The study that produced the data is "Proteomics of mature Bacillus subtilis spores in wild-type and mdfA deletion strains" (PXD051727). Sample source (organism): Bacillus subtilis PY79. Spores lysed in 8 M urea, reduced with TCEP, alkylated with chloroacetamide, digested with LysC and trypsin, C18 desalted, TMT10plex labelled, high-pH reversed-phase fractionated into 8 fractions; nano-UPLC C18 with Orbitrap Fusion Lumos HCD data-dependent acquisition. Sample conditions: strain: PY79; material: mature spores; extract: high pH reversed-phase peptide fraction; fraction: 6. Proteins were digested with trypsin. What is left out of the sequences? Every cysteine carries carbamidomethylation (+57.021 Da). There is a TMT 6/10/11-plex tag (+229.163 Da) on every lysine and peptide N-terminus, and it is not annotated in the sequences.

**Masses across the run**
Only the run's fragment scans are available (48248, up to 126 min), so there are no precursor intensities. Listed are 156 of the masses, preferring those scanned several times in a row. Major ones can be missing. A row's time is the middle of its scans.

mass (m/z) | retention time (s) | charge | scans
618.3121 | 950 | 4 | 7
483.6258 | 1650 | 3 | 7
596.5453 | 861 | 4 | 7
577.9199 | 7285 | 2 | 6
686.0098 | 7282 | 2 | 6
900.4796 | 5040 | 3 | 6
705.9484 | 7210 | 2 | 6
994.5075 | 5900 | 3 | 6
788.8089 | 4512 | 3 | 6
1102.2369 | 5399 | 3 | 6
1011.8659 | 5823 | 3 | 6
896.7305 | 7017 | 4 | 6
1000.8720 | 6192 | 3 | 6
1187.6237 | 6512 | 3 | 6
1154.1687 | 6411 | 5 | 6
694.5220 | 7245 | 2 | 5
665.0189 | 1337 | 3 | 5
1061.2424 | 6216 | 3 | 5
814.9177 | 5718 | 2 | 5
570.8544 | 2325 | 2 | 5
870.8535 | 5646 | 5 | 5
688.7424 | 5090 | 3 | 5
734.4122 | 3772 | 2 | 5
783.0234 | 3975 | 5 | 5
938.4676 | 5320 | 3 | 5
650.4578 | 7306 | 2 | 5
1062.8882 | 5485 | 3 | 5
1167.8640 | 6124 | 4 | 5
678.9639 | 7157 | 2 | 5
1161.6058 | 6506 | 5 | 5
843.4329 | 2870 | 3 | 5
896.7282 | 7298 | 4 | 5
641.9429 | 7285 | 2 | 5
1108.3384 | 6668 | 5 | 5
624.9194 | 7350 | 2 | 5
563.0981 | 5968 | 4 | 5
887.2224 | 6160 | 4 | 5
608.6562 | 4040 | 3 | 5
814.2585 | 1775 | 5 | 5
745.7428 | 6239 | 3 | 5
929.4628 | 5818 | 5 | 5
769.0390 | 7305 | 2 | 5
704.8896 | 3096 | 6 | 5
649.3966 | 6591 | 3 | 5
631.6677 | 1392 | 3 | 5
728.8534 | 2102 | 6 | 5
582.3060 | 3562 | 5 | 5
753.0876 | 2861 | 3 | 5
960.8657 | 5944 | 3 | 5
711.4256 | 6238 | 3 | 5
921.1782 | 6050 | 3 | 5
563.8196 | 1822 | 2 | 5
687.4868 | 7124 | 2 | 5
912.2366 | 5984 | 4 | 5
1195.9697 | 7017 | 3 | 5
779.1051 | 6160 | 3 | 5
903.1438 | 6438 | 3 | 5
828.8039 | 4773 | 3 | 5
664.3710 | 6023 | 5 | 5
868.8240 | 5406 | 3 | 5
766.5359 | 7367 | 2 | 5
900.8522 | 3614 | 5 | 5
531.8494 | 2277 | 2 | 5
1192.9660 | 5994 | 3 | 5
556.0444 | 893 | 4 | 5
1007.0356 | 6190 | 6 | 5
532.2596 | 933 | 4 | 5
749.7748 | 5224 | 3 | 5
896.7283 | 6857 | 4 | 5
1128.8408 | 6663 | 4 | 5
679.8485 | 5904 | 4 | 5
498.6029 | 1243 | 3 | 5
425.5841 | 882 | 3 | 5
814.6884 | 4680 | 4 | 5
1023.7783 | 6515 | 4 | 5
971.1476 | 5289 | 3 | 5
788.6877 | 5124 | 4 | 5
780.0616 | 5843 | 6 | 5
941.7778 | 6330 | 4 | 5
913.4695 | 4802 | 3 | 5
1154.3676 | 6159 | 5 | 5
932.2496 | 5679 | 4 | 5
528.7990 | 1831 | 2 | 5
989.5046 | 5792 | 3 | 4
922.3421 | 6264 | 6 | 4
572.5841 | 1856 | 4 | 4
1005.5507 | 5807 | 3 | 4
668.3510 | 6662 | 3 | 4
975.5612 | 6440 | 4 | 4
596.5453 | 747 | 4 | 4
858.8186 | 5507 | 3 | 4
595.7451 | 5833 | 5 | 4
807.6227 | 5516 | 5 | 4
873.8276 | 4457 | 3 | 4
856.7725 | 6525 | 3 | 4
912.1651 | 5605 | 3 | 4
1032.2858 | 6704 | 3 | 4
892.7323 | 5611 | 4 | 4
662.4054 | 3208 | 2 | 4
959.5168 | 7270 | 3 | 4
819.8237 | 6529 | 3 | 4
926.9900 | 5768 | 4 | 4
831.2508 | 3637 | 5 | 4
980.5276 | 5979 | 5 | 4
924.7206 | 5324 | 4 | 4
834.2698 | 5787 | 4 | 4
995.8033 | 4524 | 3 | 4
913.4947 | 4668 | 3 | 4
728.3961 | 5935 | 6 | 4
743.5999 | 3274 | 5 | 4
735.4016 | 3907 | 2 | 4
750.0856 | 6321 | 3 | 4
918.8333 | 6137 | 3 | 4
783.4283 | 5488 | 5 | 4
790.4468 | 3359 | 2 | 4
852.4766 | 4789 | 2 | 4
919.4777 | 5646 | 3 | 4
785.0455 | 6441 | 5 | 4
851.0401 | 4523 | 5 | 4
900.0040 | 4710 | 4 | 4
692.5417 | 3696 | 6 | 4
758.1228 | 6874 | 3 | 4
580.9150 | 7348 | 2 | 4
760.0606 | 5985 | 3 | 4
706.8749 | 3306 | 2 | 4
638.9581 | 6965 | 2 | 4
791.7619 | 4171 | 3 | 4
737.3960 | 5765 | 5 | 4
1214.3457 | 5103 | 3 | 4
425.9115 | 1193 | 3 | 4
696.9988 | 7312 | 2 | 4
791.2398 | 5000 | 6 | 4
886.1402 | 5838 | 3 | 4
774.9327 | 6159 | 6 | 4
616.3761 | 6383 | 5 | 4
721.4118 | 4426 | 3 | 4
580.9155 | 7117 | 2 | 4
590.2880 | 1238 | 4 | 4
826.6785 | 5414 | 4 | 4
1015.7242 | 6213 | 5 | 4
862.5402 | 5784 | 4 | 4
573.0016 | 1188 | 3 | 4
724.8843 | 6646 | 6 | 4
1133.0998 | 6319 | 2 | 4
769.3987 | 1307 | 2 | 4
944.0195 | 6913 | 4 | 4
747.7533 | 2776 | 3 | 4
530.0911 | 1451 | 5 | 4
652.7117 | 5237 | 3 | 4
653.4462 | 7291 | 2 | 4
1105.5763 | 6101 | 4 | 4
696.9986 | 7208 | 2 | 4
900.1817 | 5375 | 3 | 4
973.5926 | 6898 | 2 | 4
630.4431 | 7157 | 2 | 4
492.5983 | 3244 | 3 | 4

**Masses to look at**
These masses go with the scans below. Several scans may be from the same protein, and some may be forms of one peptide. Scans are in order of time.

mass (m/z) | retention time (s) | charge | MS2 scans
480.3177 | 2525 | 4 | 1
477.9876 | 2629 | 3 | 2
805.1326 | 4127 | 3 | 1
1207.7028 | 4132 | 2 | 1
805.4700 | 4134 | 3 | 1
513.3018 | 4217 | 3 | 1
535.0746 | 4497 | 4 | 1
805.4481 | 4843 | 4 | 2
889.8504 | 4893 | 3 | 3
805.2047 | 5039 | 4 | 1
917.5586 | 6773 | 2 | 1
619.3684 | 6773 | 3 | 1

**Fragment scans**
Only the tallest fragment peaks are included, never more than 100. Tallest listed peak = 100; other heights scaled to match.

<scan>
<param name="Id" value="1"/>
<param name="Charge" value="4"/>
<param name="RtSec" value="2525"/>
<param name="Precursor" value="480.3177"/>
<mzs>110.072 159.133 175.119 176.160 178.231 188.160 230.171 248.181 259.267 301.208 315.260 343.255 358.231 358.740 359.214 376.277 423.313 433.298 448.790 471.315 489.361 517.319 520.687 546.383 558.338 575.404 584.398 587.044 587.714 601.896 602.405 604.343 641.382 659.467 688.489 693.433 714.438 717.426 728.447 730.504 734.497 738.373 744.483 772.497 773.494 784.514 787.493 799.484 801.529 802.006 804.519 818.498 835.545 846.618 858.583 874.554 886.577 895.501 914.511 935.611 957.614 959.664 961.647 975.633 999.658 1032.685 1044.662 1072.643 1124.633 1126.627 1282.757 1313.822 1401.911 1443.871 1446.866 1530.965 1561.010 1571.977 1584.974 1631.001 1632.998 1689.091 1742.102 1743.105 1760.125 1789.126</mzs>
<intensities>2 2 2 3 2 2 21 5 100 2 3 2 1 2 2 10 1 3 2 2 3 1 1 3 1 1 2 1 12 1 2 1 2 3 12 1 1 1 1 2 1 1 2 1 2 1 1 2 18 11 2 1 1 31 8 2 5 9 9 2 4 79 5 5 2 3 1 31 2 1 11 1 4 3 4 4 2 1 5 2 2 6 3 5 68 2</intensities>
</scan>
Fragment assignments: 376.277 [y1] | 846.618 [y3] | 961.647 [y4] | 1032.685 [y5] | 601.896 [y7 2+] | 520.687 [y8 3+] | 359.214 [b1] | 358.740 [b2 2+] | 773.494 [b3] | 886.577 [b4] | 957.614 [b5] | 1072.643 [b6] | 858.583 [a4] | 230.171 [intact tag]
Plausible peptides:
* EKGIAN(deam)LKK (0.99)

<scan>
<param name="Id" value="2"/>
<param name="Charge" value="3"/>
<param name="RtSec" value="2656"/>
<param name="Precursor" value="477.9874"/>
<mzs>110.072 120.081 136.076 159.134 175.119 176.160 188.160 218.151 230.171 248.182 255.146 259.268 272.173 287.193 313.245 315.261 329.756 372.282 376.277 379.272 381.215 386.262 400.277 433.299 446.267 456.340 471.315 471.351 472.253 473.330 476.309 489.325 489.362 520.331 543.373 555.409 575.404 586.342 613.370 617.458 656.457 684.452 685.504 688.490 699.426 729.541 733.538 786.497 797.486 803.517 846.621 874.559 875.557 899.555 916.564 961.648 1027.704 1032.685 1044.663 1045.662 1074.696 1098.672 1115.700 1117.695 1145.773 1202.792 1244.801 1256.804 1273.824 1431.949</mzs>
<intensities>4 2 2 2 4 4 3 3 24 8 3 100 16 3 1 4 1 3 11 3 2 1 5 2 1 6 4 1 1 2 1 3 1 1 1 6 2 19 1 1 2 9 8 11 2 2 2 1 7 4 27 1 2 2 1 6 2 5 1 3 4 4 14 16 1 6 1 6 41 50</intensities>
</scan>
Relative to scan 1, the neutral mass is about 486.30 Da lighter. Recurring here: that scan's y1, y3, y4 and y5. Shifted by that mass: scan 1's b3 to 287.193 (b1 here), b4 to 400.277 (b2 here), b5 to 471.315 (b3 here), b6 to 586.342 (b4 here).
Fragment assignments: 376.277 [y1] | 733.538 [y2] | 846.621 [y3] | 961.648 [y4] | 1032.685 [y5] | 1145.773 [y6] | 287.193 [b1] | 400.277 [b2] | 471.315 [b3] | 586.342 [b4] | 699.426 [b5] | 520.331 [b6-NH3 2+] | 372.282 [a2] | 1431.949 [parent] | 230.171 [intact tag]
Plausible peptides:
* GIAN(deam)LKK (0.99)

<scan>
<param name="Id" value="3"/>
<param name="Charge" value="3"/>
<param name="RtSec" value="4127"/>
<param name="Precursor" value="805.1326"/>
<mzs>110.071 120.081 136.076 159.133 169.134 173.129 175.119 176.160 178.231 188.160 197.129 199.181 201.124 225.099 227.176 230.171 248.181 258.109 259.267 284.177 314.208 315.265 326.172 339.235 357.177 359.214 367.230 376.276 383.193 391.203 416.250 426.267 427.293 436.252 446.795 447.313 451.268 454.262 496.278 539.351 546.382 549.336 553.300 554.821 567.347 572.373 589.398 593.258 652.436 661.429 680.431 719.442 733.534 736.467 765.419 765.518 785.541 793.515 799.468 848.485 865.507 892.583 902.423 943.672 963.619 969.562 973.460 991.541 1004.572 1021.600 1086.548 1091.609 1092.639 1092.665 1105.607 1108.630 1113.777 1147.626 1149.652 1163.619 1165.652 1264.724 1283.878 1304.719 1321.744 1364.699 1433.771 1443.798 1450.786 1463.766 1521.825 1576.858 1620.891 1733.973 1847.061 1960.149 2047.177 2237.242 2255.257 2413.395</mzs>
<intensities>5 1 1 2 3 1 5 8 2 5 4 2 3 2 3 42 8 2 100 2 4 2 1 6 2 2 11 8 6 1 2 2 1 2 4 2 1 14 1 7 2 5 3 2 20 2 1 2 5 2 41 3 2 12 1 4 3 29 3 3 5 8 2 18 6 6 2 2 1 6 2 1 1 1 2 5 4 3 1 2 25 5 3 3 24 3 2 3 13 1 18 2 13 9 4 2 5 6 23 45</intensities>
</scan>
Fragment assignments: 175.119 [y1] | 589.398 [y3] | 736.467 [y4] | 865.507 [y5] | 1021.600 [y7] | 1108.630 [y8] | 554.821 [y8 2+] | 1165.652 [y9] | 1264.724 [y10] | 1321.744 [y11] | 1450.786 [y12] | 1521.825 [y13] | 1620.891 [y14] | 1733.973 [y15] | 1847.061 [y16] | 1960.149 [y17] | 2047.177 [y18] | 367.230 [b1] | 454.262 [b2] | 567.347 [b3] | 284.177 [b3 2+] | 680.431 [b4] | 793.515 [b5] | 892.583 [b6] | 446.795 [b6 2+] | 963.619 [b7] | 1092.665 [b8] | 572.373 [y3-NH3] | 719.442 [y4-NH3] | 848.485 [y5-NH3] | 1004.572 [y7-NH3] | 1091.609 [y8-NH3] | 1304.719 [y11-NH3] | 1433.771 [y12-NH3] | 436.252 [b2-H2O] | 549.336 [b3-H2O] | 339.235 [a1] | 426.267 [a2] | 539.351 [a3] | 652.436 [a4] | 765.518 [a5] | 799.468 [parent-NH3 3+] | 2413.395 [parent] | 173.129 [internal SI-CO] | 199.181 [internal II-CO] | 201.124 [internal SI] | 227.176 [internal II] | 258.109 [internal AEG] | 314.208 [internal SII] | 357.177 [internal VAEG] | 427.293 [internal SIII] | 110.071 [imm(H)] | 120.081 [imm(F)] | 230.171 [intact tag]
Plausible peptides:
* HSIIIVAEGVGSGVEFGKR (0.90)

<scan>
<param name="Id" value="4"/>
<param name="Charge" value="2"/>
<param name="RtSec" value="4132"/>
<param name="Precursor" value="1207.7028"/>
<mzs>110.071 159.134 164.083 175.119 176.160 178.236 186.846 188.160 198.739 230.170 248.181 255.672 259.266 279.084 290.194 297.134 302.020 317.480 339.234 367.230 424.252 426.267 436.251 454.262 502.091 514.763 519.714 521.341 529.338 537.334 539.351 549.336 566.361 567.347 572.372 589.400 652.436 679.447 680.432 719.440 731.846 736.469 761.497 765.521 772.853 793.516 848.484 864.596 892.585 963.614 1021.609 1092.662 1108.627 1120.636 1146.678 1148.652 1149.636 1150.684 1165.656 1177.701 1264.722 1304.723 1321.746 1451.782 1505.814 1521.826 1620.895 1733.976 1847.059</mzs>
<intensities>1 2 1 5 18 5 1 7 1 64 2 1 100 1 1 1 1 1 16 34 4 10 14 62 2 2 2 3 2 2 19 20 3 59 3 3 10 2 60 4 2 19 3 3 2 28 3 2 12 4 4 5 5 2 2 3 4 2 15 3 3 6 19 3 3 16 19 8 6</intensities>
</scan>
Fragment assignments: 175.119 [y1] | 589.400 [y3] | 736.469 [y4] | 1021.609 [y7] | 1108.627 [y8] | 1165.656 [y9] | 1264.722 [y10] | 1321.746 [y11] | 1521.826 [y13] | 1620.895 [y14] | 1733.976 [y15] | 1847.059 [y16] | 367.230 [b1] | 454.262 [b2] | 567.347 [b3] | 680.432 [b4] | 793.516 [b5] | 892.585 [b6] | 963.614 [b7] | 1092.662 [b8] | 572.372 [y3-NH3] | 719.440 [y4-NH3] | 848.484 [y5-NH3] | 1304.723 [y11-NH3] | 436.251 [b2-H2O] | 549.336 [b3-H2O] | 339.234 [a1] | 426.267 [a2] | 539.351 [a3] | 652.436 [a4] | 765.521 [a5] | 110.071 [imm(H)] | 230.170 [intact tag]
Plausible peptides:
* HSIIIVAEGVGSGVEFGKR with an M+1 precursor (0.99)

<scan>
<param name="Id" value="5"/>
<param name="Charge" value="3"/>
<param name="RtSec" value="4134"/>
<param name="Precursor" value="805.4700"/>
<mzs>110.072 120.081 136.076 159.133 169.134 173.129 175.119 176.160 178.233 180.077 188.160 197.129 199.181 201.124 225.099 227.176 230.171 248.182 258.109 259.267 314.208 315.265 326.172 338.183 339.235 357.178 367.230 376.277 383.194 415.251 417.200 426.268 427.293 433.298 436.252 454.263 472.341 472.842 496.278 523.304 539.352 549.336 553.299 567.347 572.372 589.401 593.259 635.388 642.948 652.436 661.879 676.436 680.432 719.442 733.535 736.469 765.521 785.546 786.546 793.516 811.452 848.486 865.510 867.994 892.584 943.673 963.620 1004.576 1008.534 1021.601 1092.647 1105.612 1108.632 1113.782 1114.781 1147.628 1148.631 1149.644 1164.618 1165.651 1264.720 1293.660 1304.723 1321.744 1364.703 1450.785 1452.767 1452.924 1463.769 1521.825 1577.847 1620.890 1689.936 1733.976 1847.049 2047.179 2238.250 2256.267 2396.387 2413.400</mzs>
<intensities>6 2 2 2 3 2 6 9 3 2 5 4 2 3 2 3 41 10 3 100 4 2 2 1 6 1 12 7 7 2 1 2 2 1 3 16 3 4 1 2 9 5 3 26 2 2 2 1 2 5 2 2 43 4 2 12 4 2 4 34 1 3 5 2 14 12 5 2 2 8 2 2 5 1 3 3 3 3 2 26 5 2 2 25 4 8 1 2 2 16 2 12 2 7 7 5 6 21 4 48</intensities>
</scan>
Fragment assignments: 175.119 [y1] | 589.401 [y3] | 736.469 [y4] | 865.510 [y5] | 1021.601 [y7] | 1108.632 [y8] | 1165.651 [y9] | 1264.720 [y10] | 1321.744 [y11] | 1450.785 [y12] | 1521.825 [y13] | 1620.890 [y14] | 1733.976 [y15] | 1847.049 [y16] | 2047.179 [y18] | 367.230 [b1] | 454.263 [b2] | 567.347 [b3] | 680.432 [b4] | 793.516 [b5] | 892.584 [b6] | 963.620 [b7] | 572.372 [y3-NH3] | 719.442 [y4-NH3] | 848.486 [y5-NH3] | 1004.576 [y7-NH3] | 1148.631 [y9-NH3] | 1304.723 [y11-NH3] | 436.252 [b2-H2O] | 549.336 [b3-H2O] | 339.235 [a1] | 426.268 [a2] | 539.352 [a3] | 652.436 [a4] | 765.521 [a5] | 2413.400 [parent] | 173.129 [internal SI-CO] | 199.181 [internal II-CO] | 201.124 [internal SI] | 227.176 [internal II] | 258.109 [internal AEG] | 314.208 [internal SII] | 357.178 [internal VAEG] | 427.293 [internal SIII] | 110.072 [imm(H)] | 120.081 [imm(F)] | 230.171 [intact tag] | 1149.644 [y9-NH3 13C]
Plausible peptides:
* HSIIIVAEGVGSGVEFGKR with an M+1 precursor (0.99)

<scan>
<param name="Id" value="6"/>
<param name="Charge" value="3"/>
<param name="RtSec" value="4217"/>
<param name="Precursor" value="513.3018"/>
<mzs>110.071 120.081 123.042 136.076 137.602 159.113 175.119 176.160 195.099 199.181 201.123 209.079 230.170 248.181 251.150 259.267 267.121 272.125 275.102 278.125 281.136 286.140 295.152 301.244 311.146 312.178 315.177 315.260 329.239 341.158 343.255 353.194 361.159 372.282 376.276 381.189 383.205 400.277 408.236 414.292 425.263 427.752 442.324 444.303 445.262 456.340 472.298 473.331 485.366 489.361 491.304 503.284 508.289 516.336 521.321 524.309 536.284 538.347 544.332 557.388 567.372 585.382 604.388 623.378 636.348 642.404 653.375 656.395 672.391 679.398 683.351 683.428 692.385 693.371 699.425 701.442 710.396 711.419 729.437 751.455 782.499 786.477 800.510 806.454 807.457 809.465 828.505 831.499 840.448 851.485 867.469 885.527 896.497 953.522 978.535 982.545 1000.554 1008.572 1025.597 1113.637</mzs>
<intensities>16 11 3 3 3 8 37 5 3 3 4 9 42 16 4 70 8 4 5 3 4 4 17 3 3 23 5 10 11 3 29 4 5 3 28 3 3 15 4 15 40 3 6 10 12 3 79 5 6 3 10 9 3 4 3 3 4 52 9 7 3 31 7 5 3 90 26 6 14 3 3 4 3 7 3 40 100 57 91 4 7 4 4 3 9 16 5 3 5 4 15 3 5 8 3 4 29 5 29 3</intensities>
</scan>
Fragment assignments: 175.119 [y1] | 312.178 [y2] | 425.263 [y3] | 538.347 [y4] | 653.375 [y5] | 710.396 [y6] | 809.465 [y7] | 896.497 [y8] | 953.522 [y9] | 343.255 [b1] | 472.298 [b2] | 585.382 [b3] | 642.404 [b4] | 729.437 [b5] | 828.505 [b6] | 885.527 [b7] | 1000.554 [b8] | 1113.637 [b9] | 295.152 [y2-NH3] | 408.236 [y3-NH3] | 521.321 [y4-NH3] | 636.348 [y5-NH3] | 692.385 [y6-H2O] | 693.371 [y6-NH3] | 567.372 [b3-H2O] | 711.419 [b5-H2O] | 982.545 [b8-H2O] | 315.260 [a1] | 444.303 [a2] | 557.388 [a3] | 701.442 [a5] | 800.510 [a6] | 251.150 [internal IH] | 272.125 [internal VGD] | 286.140 [internal GDI] | 110.071 [imm(H)] | 230.170 [intact tag]
Plausible peptides:
* LELGSVGDIIHR (0.99)
Likely co-fragmented peptide: TNVQIFLDK [z=3] - 376.276 [y1] | 445.262 [b2] | 491.304 [y2] | 544.332 [b3] | 604.388 [y3] | 672.391 [b4] | 751.455 [y4]

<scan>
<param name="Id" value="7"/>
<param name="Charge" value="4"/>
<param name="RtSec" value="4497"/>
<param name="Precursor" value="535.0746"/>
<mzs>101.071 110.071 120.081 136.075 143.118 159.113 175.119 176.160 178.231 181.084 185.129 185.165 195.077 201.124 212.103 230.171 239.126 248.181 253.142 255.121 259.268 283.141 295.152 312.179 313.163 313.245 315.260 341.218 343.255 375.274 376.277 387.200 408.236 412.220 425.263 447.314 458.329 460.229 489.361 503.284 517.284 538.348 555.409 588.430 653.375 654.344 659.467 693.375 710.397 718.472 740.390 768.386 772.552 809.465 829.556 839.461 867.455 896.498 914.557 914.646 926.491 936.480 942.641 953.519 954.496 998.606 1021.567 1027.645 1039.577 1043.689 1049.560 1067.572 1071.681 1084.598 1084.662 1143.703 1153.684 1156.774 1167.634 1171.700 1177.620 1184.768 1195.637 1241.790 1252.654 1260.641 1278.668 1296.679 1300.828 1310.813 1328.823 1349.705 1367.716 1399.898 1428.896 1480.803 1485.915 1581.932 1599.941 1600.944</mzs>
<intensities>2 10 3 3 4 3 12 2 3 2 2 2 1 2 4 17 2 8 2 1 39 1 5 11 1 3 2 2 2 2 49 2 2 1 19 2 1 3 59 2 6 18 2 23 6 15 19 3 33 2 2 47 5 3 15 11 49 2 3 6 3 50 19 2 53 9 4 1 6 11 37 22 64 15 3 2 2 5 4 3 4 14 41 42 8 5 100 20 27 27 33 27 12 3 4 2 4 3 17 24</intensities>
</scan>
Against scan 6, the neutral mass is about 599.39 Da heavier. Shared peaks include scan 6's y2, y3, y4, y5, y6, y7, y8 and y9. Moved by the same mass: that scan's b2 to 1071.681 (b5 here), b3 to 1184.768 (b6 here), b4 to 1241.790 (b7 here), b5 to 1328.823 (b8 here), b8 to 1599.941 (b11 here).
Fragment assignments: 175.119 [y1] | 312.179 [y2] | 425.263 [y3] | 538.348 [y4] | 653.375 [y5] | 710.397 [y6] | 809.465 [y7] | 896.498 [y8] | 953.519 [y9] | 1195.637 [y11] | 343.255 [b1] | 829.556 [b3] | 942.641 [b4] | 1071.681 [b5] | 1184.768 [b6] | 1241.790 [b7] | 1328.823 [b8] | 1599.941 [b11] | 295.152 [y2-NH3] | 408.236 [y3-NH3] | 693.375 [y6-NH3] | 1310.813 [b8-H2O] | 1581.932 [b11-H2O] | 315.260 [a1] | 914.646 [a4] | 1043.689 [a5] | 1156.774 [a6] | 1300.828 [a8] | 110.071 [imm(H)] | 230.171 [intact tag] | 1600.944 [b11 13C]
Plausible peptides:
* IEKLELGSVGDIIHR (0.99)
Likely co-fragmented peptide: SAEHNVSLQTALAVIK [z=4] - 376.277 [y1] | 489.361 [y2] | 517.284 [b3] | 588.430 [y3] | 654.344 [b4] | 659.467 [y4] | 768.386 [b5] | 772.552 [y5] | 867.455 [b6] | 1067.572 [b8] | 1296.679 [b10] | 1367.716 [b11] | 1480.803 [b12] | 1485.915 [y12]

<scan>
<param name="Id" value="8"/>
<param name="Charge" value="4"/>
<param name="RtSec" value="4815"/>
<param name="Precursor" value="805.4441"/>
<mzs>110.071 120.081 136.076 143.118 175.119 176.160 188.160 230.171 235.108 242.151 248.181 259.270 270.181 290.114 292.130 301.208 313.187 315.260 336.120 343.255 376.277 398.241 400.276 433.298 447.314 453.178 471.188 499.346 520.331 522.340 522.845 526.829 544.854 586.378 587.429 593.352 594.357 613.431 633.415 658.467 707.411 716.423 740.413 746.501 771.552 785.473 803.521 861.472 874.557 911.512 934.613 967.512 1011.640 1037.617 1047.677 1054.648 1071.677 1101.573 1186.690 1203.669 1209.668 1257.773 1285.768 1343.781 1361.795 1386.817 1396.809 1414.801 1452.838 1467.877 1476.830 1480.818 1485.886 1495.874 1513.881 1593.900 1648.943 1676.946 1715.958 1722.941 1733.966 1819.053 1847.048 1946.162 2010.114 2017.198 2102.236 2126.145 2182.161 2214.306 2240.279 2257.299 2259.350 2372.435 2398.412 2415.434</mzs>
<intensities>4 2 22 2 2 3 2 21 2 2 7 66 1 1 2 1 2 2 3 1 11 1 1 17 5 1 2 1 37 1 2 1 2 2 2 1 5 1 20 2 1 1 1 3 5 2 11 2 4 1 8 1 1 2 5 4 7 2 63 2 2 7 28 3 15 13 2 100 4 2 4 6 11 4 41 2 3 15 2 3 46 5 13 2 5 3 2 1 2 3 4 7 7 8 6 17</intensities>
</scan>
Fragment assignments: 376.277 [y1] | 433.298 [y2] | 520.331 [y3] | 633.415 [y4] | 746.501 [y5] | 803.521 [y6] | 874.557 [y7] | 1037.617 [y8] | 1209.668 [y10] | 967.512 [y16 2+] | 587.429 [b1] | 658.467 [b2] | 771.552 [b3] | 934.613 [b4] | 1071.677 [b5] | 1285.768 [b7] | 1414.801 [b8] | 1513.881 [b9] | 1676.946 [b10] | 1733.966 [b11] | 1847.048 [b12] | 2010.114 [b13] | 2182.161 [b15] | 1054.648 [b5-NH3] | 1396.809 [b8-H2O] | 1495.874 [b9-H2O] | 1715.958 [b11-H2O] | 1257.773 [a7] | 1386.817 [a8] | 1485.886 [a9] | 1648.943 [a10] | 1819.053 [a12] | 235.108 [internal YA] | 242.151 [internal AGL] | 292.130 [internal GYA] | 336.120 [internal YN(deam)G] | 110.071 [imm(H)] | 136.076 [imm(Y)] | 230.171 [intact tag]
Plausible peptides:
* KAIYHDVEVYGIYN(deam)GYAGLISGK (0.90)

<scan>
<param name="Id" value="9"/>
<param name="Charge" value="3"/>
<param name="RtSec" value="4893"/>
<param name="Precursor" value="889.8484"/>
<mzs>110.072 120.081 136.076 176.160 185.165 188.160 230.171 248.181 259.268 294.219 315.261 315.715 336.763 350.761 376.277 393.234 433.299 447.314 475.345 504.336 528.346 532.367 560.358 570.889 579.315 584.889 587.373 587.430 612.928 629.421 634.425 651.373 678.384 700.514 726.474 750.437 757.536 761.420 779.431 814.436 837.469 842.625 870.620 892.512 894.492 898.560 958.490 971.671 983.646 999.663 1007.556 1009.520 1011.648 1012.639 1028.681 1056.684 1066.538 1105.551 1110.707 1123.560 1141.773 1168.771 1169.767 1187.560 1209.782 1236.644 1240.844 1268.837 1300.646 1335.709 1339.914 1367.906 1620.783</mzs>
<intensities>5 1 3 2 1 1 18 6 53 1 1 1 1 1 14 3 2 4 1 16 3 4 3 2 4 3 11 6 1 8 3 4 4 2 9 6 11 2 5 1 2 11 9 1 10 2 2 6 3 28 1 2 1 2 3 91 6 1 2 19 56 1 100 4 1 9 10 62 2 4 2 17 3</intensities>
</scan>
Fragment assignments: 376.277 [y1] | 447.314 [y2] | 504.336 [y3] | 651.373 [y4] | 814.436 [y5] | 958.490 [y7] | 1187.560 [y10] | 1300.646 [y11] | 587.430 [b1] | 294.219 [b1 2+] | 700.514 [b2] | 350.761 [b2 2+] | 757.536 [b3] | 870.620 [b4] | 999.663 [b5] | 1056.684 [b6] | 1169.767 [b7] | 1268.837 [b8] | 1367.906 [b9] | 587.373 [y4-CH4SO] | 750.437 [y5-CH4SO] | 837.469 [y6-CH4SO] | 894.492 [y7-CH4SO] | 1009.520 [y8-CH4SO] | 1066.538 [y9-CH4SO] | 1123.560 [y10-CH4SO] | 1236.644 [y11-CH4SO] | 1335.709 [y12-CH4SO] | 842.625 [a4] | 971.671 [a5] | 1141.773 [a7] | 1240.844 [a8] | 1339.914 [a9] | 136.076 [imm(Y)] | 230.171 [intact tag]
Plausible peptides:
* KLGIEGLVVIGGDGSYM(ox)GAK (0.99)

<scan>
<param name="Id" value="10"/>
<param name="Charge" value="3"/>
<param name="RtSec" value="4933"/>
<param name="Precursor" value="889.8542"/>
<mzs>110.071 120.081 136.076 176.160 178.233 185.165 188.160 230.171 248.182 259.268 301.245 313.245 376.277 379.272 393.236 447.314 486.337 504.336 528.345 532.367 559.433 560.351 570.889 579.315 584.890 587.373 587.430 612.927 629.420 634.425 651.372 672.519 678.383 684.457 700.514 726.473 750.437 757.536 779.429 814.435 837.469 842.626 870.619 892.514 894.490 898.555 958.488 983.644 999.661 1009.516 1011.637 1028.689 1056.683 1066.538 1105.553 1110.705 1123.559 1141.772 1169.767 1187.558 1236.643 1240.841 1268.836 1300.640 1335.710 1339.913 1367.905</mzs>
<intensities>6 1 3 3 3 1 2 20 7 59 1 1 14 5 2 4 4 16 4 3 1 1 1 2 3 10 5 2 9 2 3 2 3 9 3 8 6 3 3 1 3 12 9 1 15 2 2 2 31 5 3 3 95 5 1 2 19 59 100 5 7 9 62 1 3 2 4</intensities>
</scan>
The same precursor as scan 9. The peaks in common include scan 9's y1, y2, y3, y4, y5, y7, y10 and y11.
Fragment assignments: 376.277 [y1] | 447.314 [y2] | 504.336 [y3] | 651.372 [y4] | 814.435 [y5] | 958.488 [y7] | 1187.558 [y10] | 1300.640 [y11] | 587.430 [b1] | 700.514 [b2] | 757.536 [b3] | 379.272 [b3 2+] | 870.619 [b4] | 999.661 [b5] | 1056.683 [b6] | 1169.767 [b7] | 1268.836 [b8] | 1367.905 [b9] | 684.457 [b9 2+] | 587.373 [y4-CH4SO] | 750.437 [y5-CH4SO] | 837.469 [y6-CH4SO] | 894.490 [y7-CH4SO] | 1009.516 [y8-CH4SO] | 1066.538 [y9-CH4SO] | 1123.559 [y10-CH4SO] | 1236.643 [y11-CH4SO] | 1335.710 [y12-CH4SO] | 559.433 [a1] | 672.519 [a2] | 842.626 [a4] | 1028.689 [a6] | 1141.772 [a7] | 1240.841 [a8] | 1339.913 [a9] | 136.076 [imm(Y)] | 230.171 [intact tag]
Plausible peptides:
* KLGIEGLVVIGGDGSYM(ox)GAK (0.99)

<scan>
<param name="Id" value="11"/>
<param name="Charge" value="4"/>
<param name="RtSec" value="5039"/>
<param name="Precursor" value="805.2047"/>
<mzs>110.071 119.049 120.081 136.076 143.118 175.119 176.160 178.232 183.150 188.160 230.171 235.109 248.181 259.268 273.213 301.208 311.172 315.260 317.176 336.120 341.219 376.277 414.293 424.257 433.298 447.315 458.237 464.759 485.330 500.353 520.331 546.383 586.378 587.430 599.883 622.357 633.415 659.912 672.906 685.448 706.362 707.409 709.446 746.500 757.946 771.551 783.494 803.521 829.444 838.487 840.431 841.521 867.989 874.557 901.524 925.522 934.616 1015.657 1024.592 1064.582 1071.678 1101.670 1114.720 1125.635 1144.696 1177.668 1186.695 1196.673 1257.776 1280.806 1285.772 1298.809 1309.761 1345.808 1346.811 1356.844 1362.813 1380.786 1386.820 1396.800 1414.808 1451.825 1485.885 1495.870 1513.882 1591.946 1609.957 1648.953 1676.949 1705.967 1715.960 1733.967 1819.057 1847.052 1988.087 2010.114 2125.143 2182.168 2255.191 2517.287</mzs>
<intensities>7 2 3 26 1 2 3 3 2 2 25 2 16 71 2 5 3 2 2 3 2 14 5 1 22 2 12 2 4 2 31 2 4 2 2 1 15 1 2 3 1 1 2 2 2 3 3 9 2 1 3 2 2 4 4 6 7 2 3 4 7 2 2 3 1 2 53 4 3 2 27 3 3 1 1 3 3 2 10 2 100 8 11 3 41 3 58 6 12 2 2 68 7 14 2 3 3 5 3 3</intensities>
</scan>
Relative to scan 8, this peptide measures about 0.96 Da lighter. Shared peaks include scan 8's b13, y1, y2, y3, y4, y5, y6 and y7.
Fragment assignments: 376.277 [y1] | 433.298 [y2] | 520.331 [y3] | 633.415 [y4] | 746.500 [y5] | 803.521 [y6] | 874.557 [y7] | 587.430 [b1] | 771.551 [b3] | 934.616 [b4] | 1071.678 [b5] | 1186.695 [b6] | 1285.772 [b7] | 1414.808 [b8] | 1513.882 [b9] | 1676.949 [b10] | 1733.967 [b11] | 1847.052 [b12] | 2010.114 [b13] | 1396.800 [b8-H2O] | 1495.870 [b9-H2O] | 1715.960 [b11-H2O] | 1257.776 [a7] | 1386.820 [a8] | 1485.885 [a9] | 1648.953 [a10] | 1705.967 [a11] | 1819.057 [a12] | 235.109 [internal YA] | 110.071 [imm(H)] | 136.076 [imm(Y)] | 230.171 [intact tag]
Plausible peptides:
* KAIYHDVEVYGIYNGYAGLISGK (0.99)

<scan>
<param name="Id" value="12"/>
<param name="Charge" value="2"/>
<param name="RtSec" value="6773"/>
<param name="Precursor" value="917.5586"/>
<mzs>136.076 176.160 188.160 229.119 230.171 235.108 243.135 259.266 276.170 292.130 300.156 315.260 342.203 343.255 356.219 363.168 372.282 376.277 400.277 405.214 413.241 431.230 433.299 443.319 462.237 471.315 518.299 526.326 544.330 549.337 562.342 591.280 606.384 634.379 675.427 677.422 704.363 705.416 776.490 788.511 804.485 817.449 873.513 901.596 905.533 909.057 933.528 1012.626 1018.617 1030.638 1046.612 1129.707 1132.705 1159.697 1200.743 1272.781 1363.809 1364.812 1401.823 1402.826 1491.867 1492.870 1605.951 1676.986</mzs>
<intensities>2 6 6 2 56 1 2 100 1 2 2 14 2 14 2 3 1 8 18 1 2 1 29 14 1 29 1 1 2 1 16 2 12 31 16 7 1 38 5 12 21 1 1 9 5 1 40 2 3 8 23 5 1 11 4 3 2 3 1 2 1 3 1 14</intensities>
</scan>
Fragment assignments: 376.277 [y1] | 433.299 [y2] | 562.342 [y3] | 675.427 [y4] | 788.511 [y5] | 901.596 [y6] | 1030.638 [y7] | 1129.707 [y8] | 1200.743 [y9] | 1363.809 [y10] | 1491.867 [y12] | 343.255 [b1] | 400.277 [b2] | 471.315 [b3] | 634.379 [b4] | 705.416 [b5] | 804.485 [b6] | 933.528 [b7] | 1046.612 [b8] | 1159.697 [b9] | 1272.781 [b10] | 1401.823 [b11] | 544.330 [y3-H2O] | 1012.626 [y7-H2O] | 315.260 [a1] | 372.282 [a2] | 443.319 [a3] | 606.384 [a4] | 677.422 [a5] | 776.490 [a6] | 905.533 [a7] | 1018.617 [a8] | 229.119 [internal VE] | 235.108 [internal AY] | 243.135 [internal EL] | 292.130 [internal GAY] | 300.156 [internal AVE] | 342.203 [internal VEL] | 356.219 [internal ELL] | 363.168 [internal GAYA] | 405.214 [internal AYAV] | 413.241 [internal AVEL] | 136.076 [imm(Y)] | 230.171 [intact tag] | 1364.812 [y10 13C] | 1402.826 [b11 13C]
Plausible peptides:
* LGAYAVELLLEGK (0.99)

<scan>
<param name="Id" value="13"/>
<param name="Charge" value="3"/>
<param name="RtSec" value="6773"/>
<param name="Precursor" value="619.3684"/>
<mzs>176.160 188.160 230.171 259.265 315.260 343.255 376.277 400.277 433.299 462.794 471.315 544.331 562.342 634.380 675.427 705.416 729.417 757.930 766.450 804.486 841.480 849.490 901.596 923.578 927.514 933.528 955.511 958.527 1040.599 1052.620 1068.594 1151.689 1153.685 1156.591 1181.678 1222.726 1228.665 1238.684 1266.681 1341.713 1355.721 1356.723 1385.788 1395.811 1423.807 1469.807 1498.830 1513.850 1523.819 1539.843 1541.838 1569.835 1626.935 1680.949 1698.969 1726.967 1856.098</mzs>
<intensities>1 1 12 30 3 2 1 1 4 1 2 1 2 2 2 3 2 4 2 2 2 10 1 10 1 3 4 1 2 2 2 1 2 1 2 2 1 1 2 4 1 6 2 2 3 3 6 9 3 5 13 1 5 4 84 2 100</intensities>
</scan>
Fragment assignments: 376.277 [y1] | 433.299 [y2] | 562.342 [y3] | 675.427 [y4] | 901.596 [y6] | 1052.620 [y7] | 1151.689 [y8] | 1222.726 [y9] | 1385.788 [y10] | 1513.850 [y12] | 343.255 [b1] | 400.277 [b2] | 471.315 [b3] | 634.380 [b4] | 705.416 [b5] | 804.486 [b6] | 955.511 [b7] | 1068.594 [b8] | 1181.678 [b9] | 1423.807 [b11] | 544.331 [y3-H2O] | 315.260 [a1] | 927.514 [a7] | 1040.599 [a8] | 1153.685 [a9] | 1395.811 [a11] | 1856.098 [parent] | 230.171 [intact tag]
Plausible peptides:
* LGAYAVELLLEGK, carrying a sodium ion in place of a proton (+21.982 Da) at an undetermined site (0.40)

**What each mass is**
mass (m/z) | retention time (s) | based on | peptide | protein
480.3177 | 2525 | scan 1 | EKGIAN(deam)LKK | pfkA
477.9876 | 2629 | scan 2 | GIAN(deam)LKK | pfkA
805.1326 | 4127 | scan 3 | HSIIIVAEGVGSGVEFGKR | pfkA
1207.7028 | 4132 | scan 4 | HSIIIVAEGVGSGVEFGKR with an M+1 precursor | pfkA
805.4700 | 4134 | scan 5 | HSIIIVAEGVGSGVEFGKR with an M+1 precursor | pfkA
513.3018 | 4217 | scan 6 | LELGSVGDIIHR | pfkA
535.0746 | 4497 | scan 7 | IEKLELGSVGDIIHR | pfkA
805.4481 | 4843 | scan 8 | KAIYHDVEVYGIYN(deam)GYAGLISGK | pfkA
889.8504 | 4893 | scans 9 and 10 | KLGIEGLVVIGGDGSYM(ox)GAK | pfkA
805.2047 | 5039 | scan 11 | KAIYHDVEVYGIYNGYAGLISGK | pfkA
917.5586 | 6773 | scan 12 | LGAYAVELLLEGK | pfkA
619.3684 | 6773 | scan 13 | LGAYAVELLLEGK and a sodium ion in place of a proton (+21.982 Da), position not fixed by the fragments (only a guess) | pfkA, if the peptide is right

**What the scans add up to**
- Scans 1, 2, 3, 4, 5, 6, 7, 8, 9, 10, 11 and 12: 8 peptides of ATP-dependent 6-phosphofructokinase (pfkA, O34529). These scans cover residues 26-63, 83-110, 215-233 and 267-279 of its 319 residues. Scan 13 may belong here too.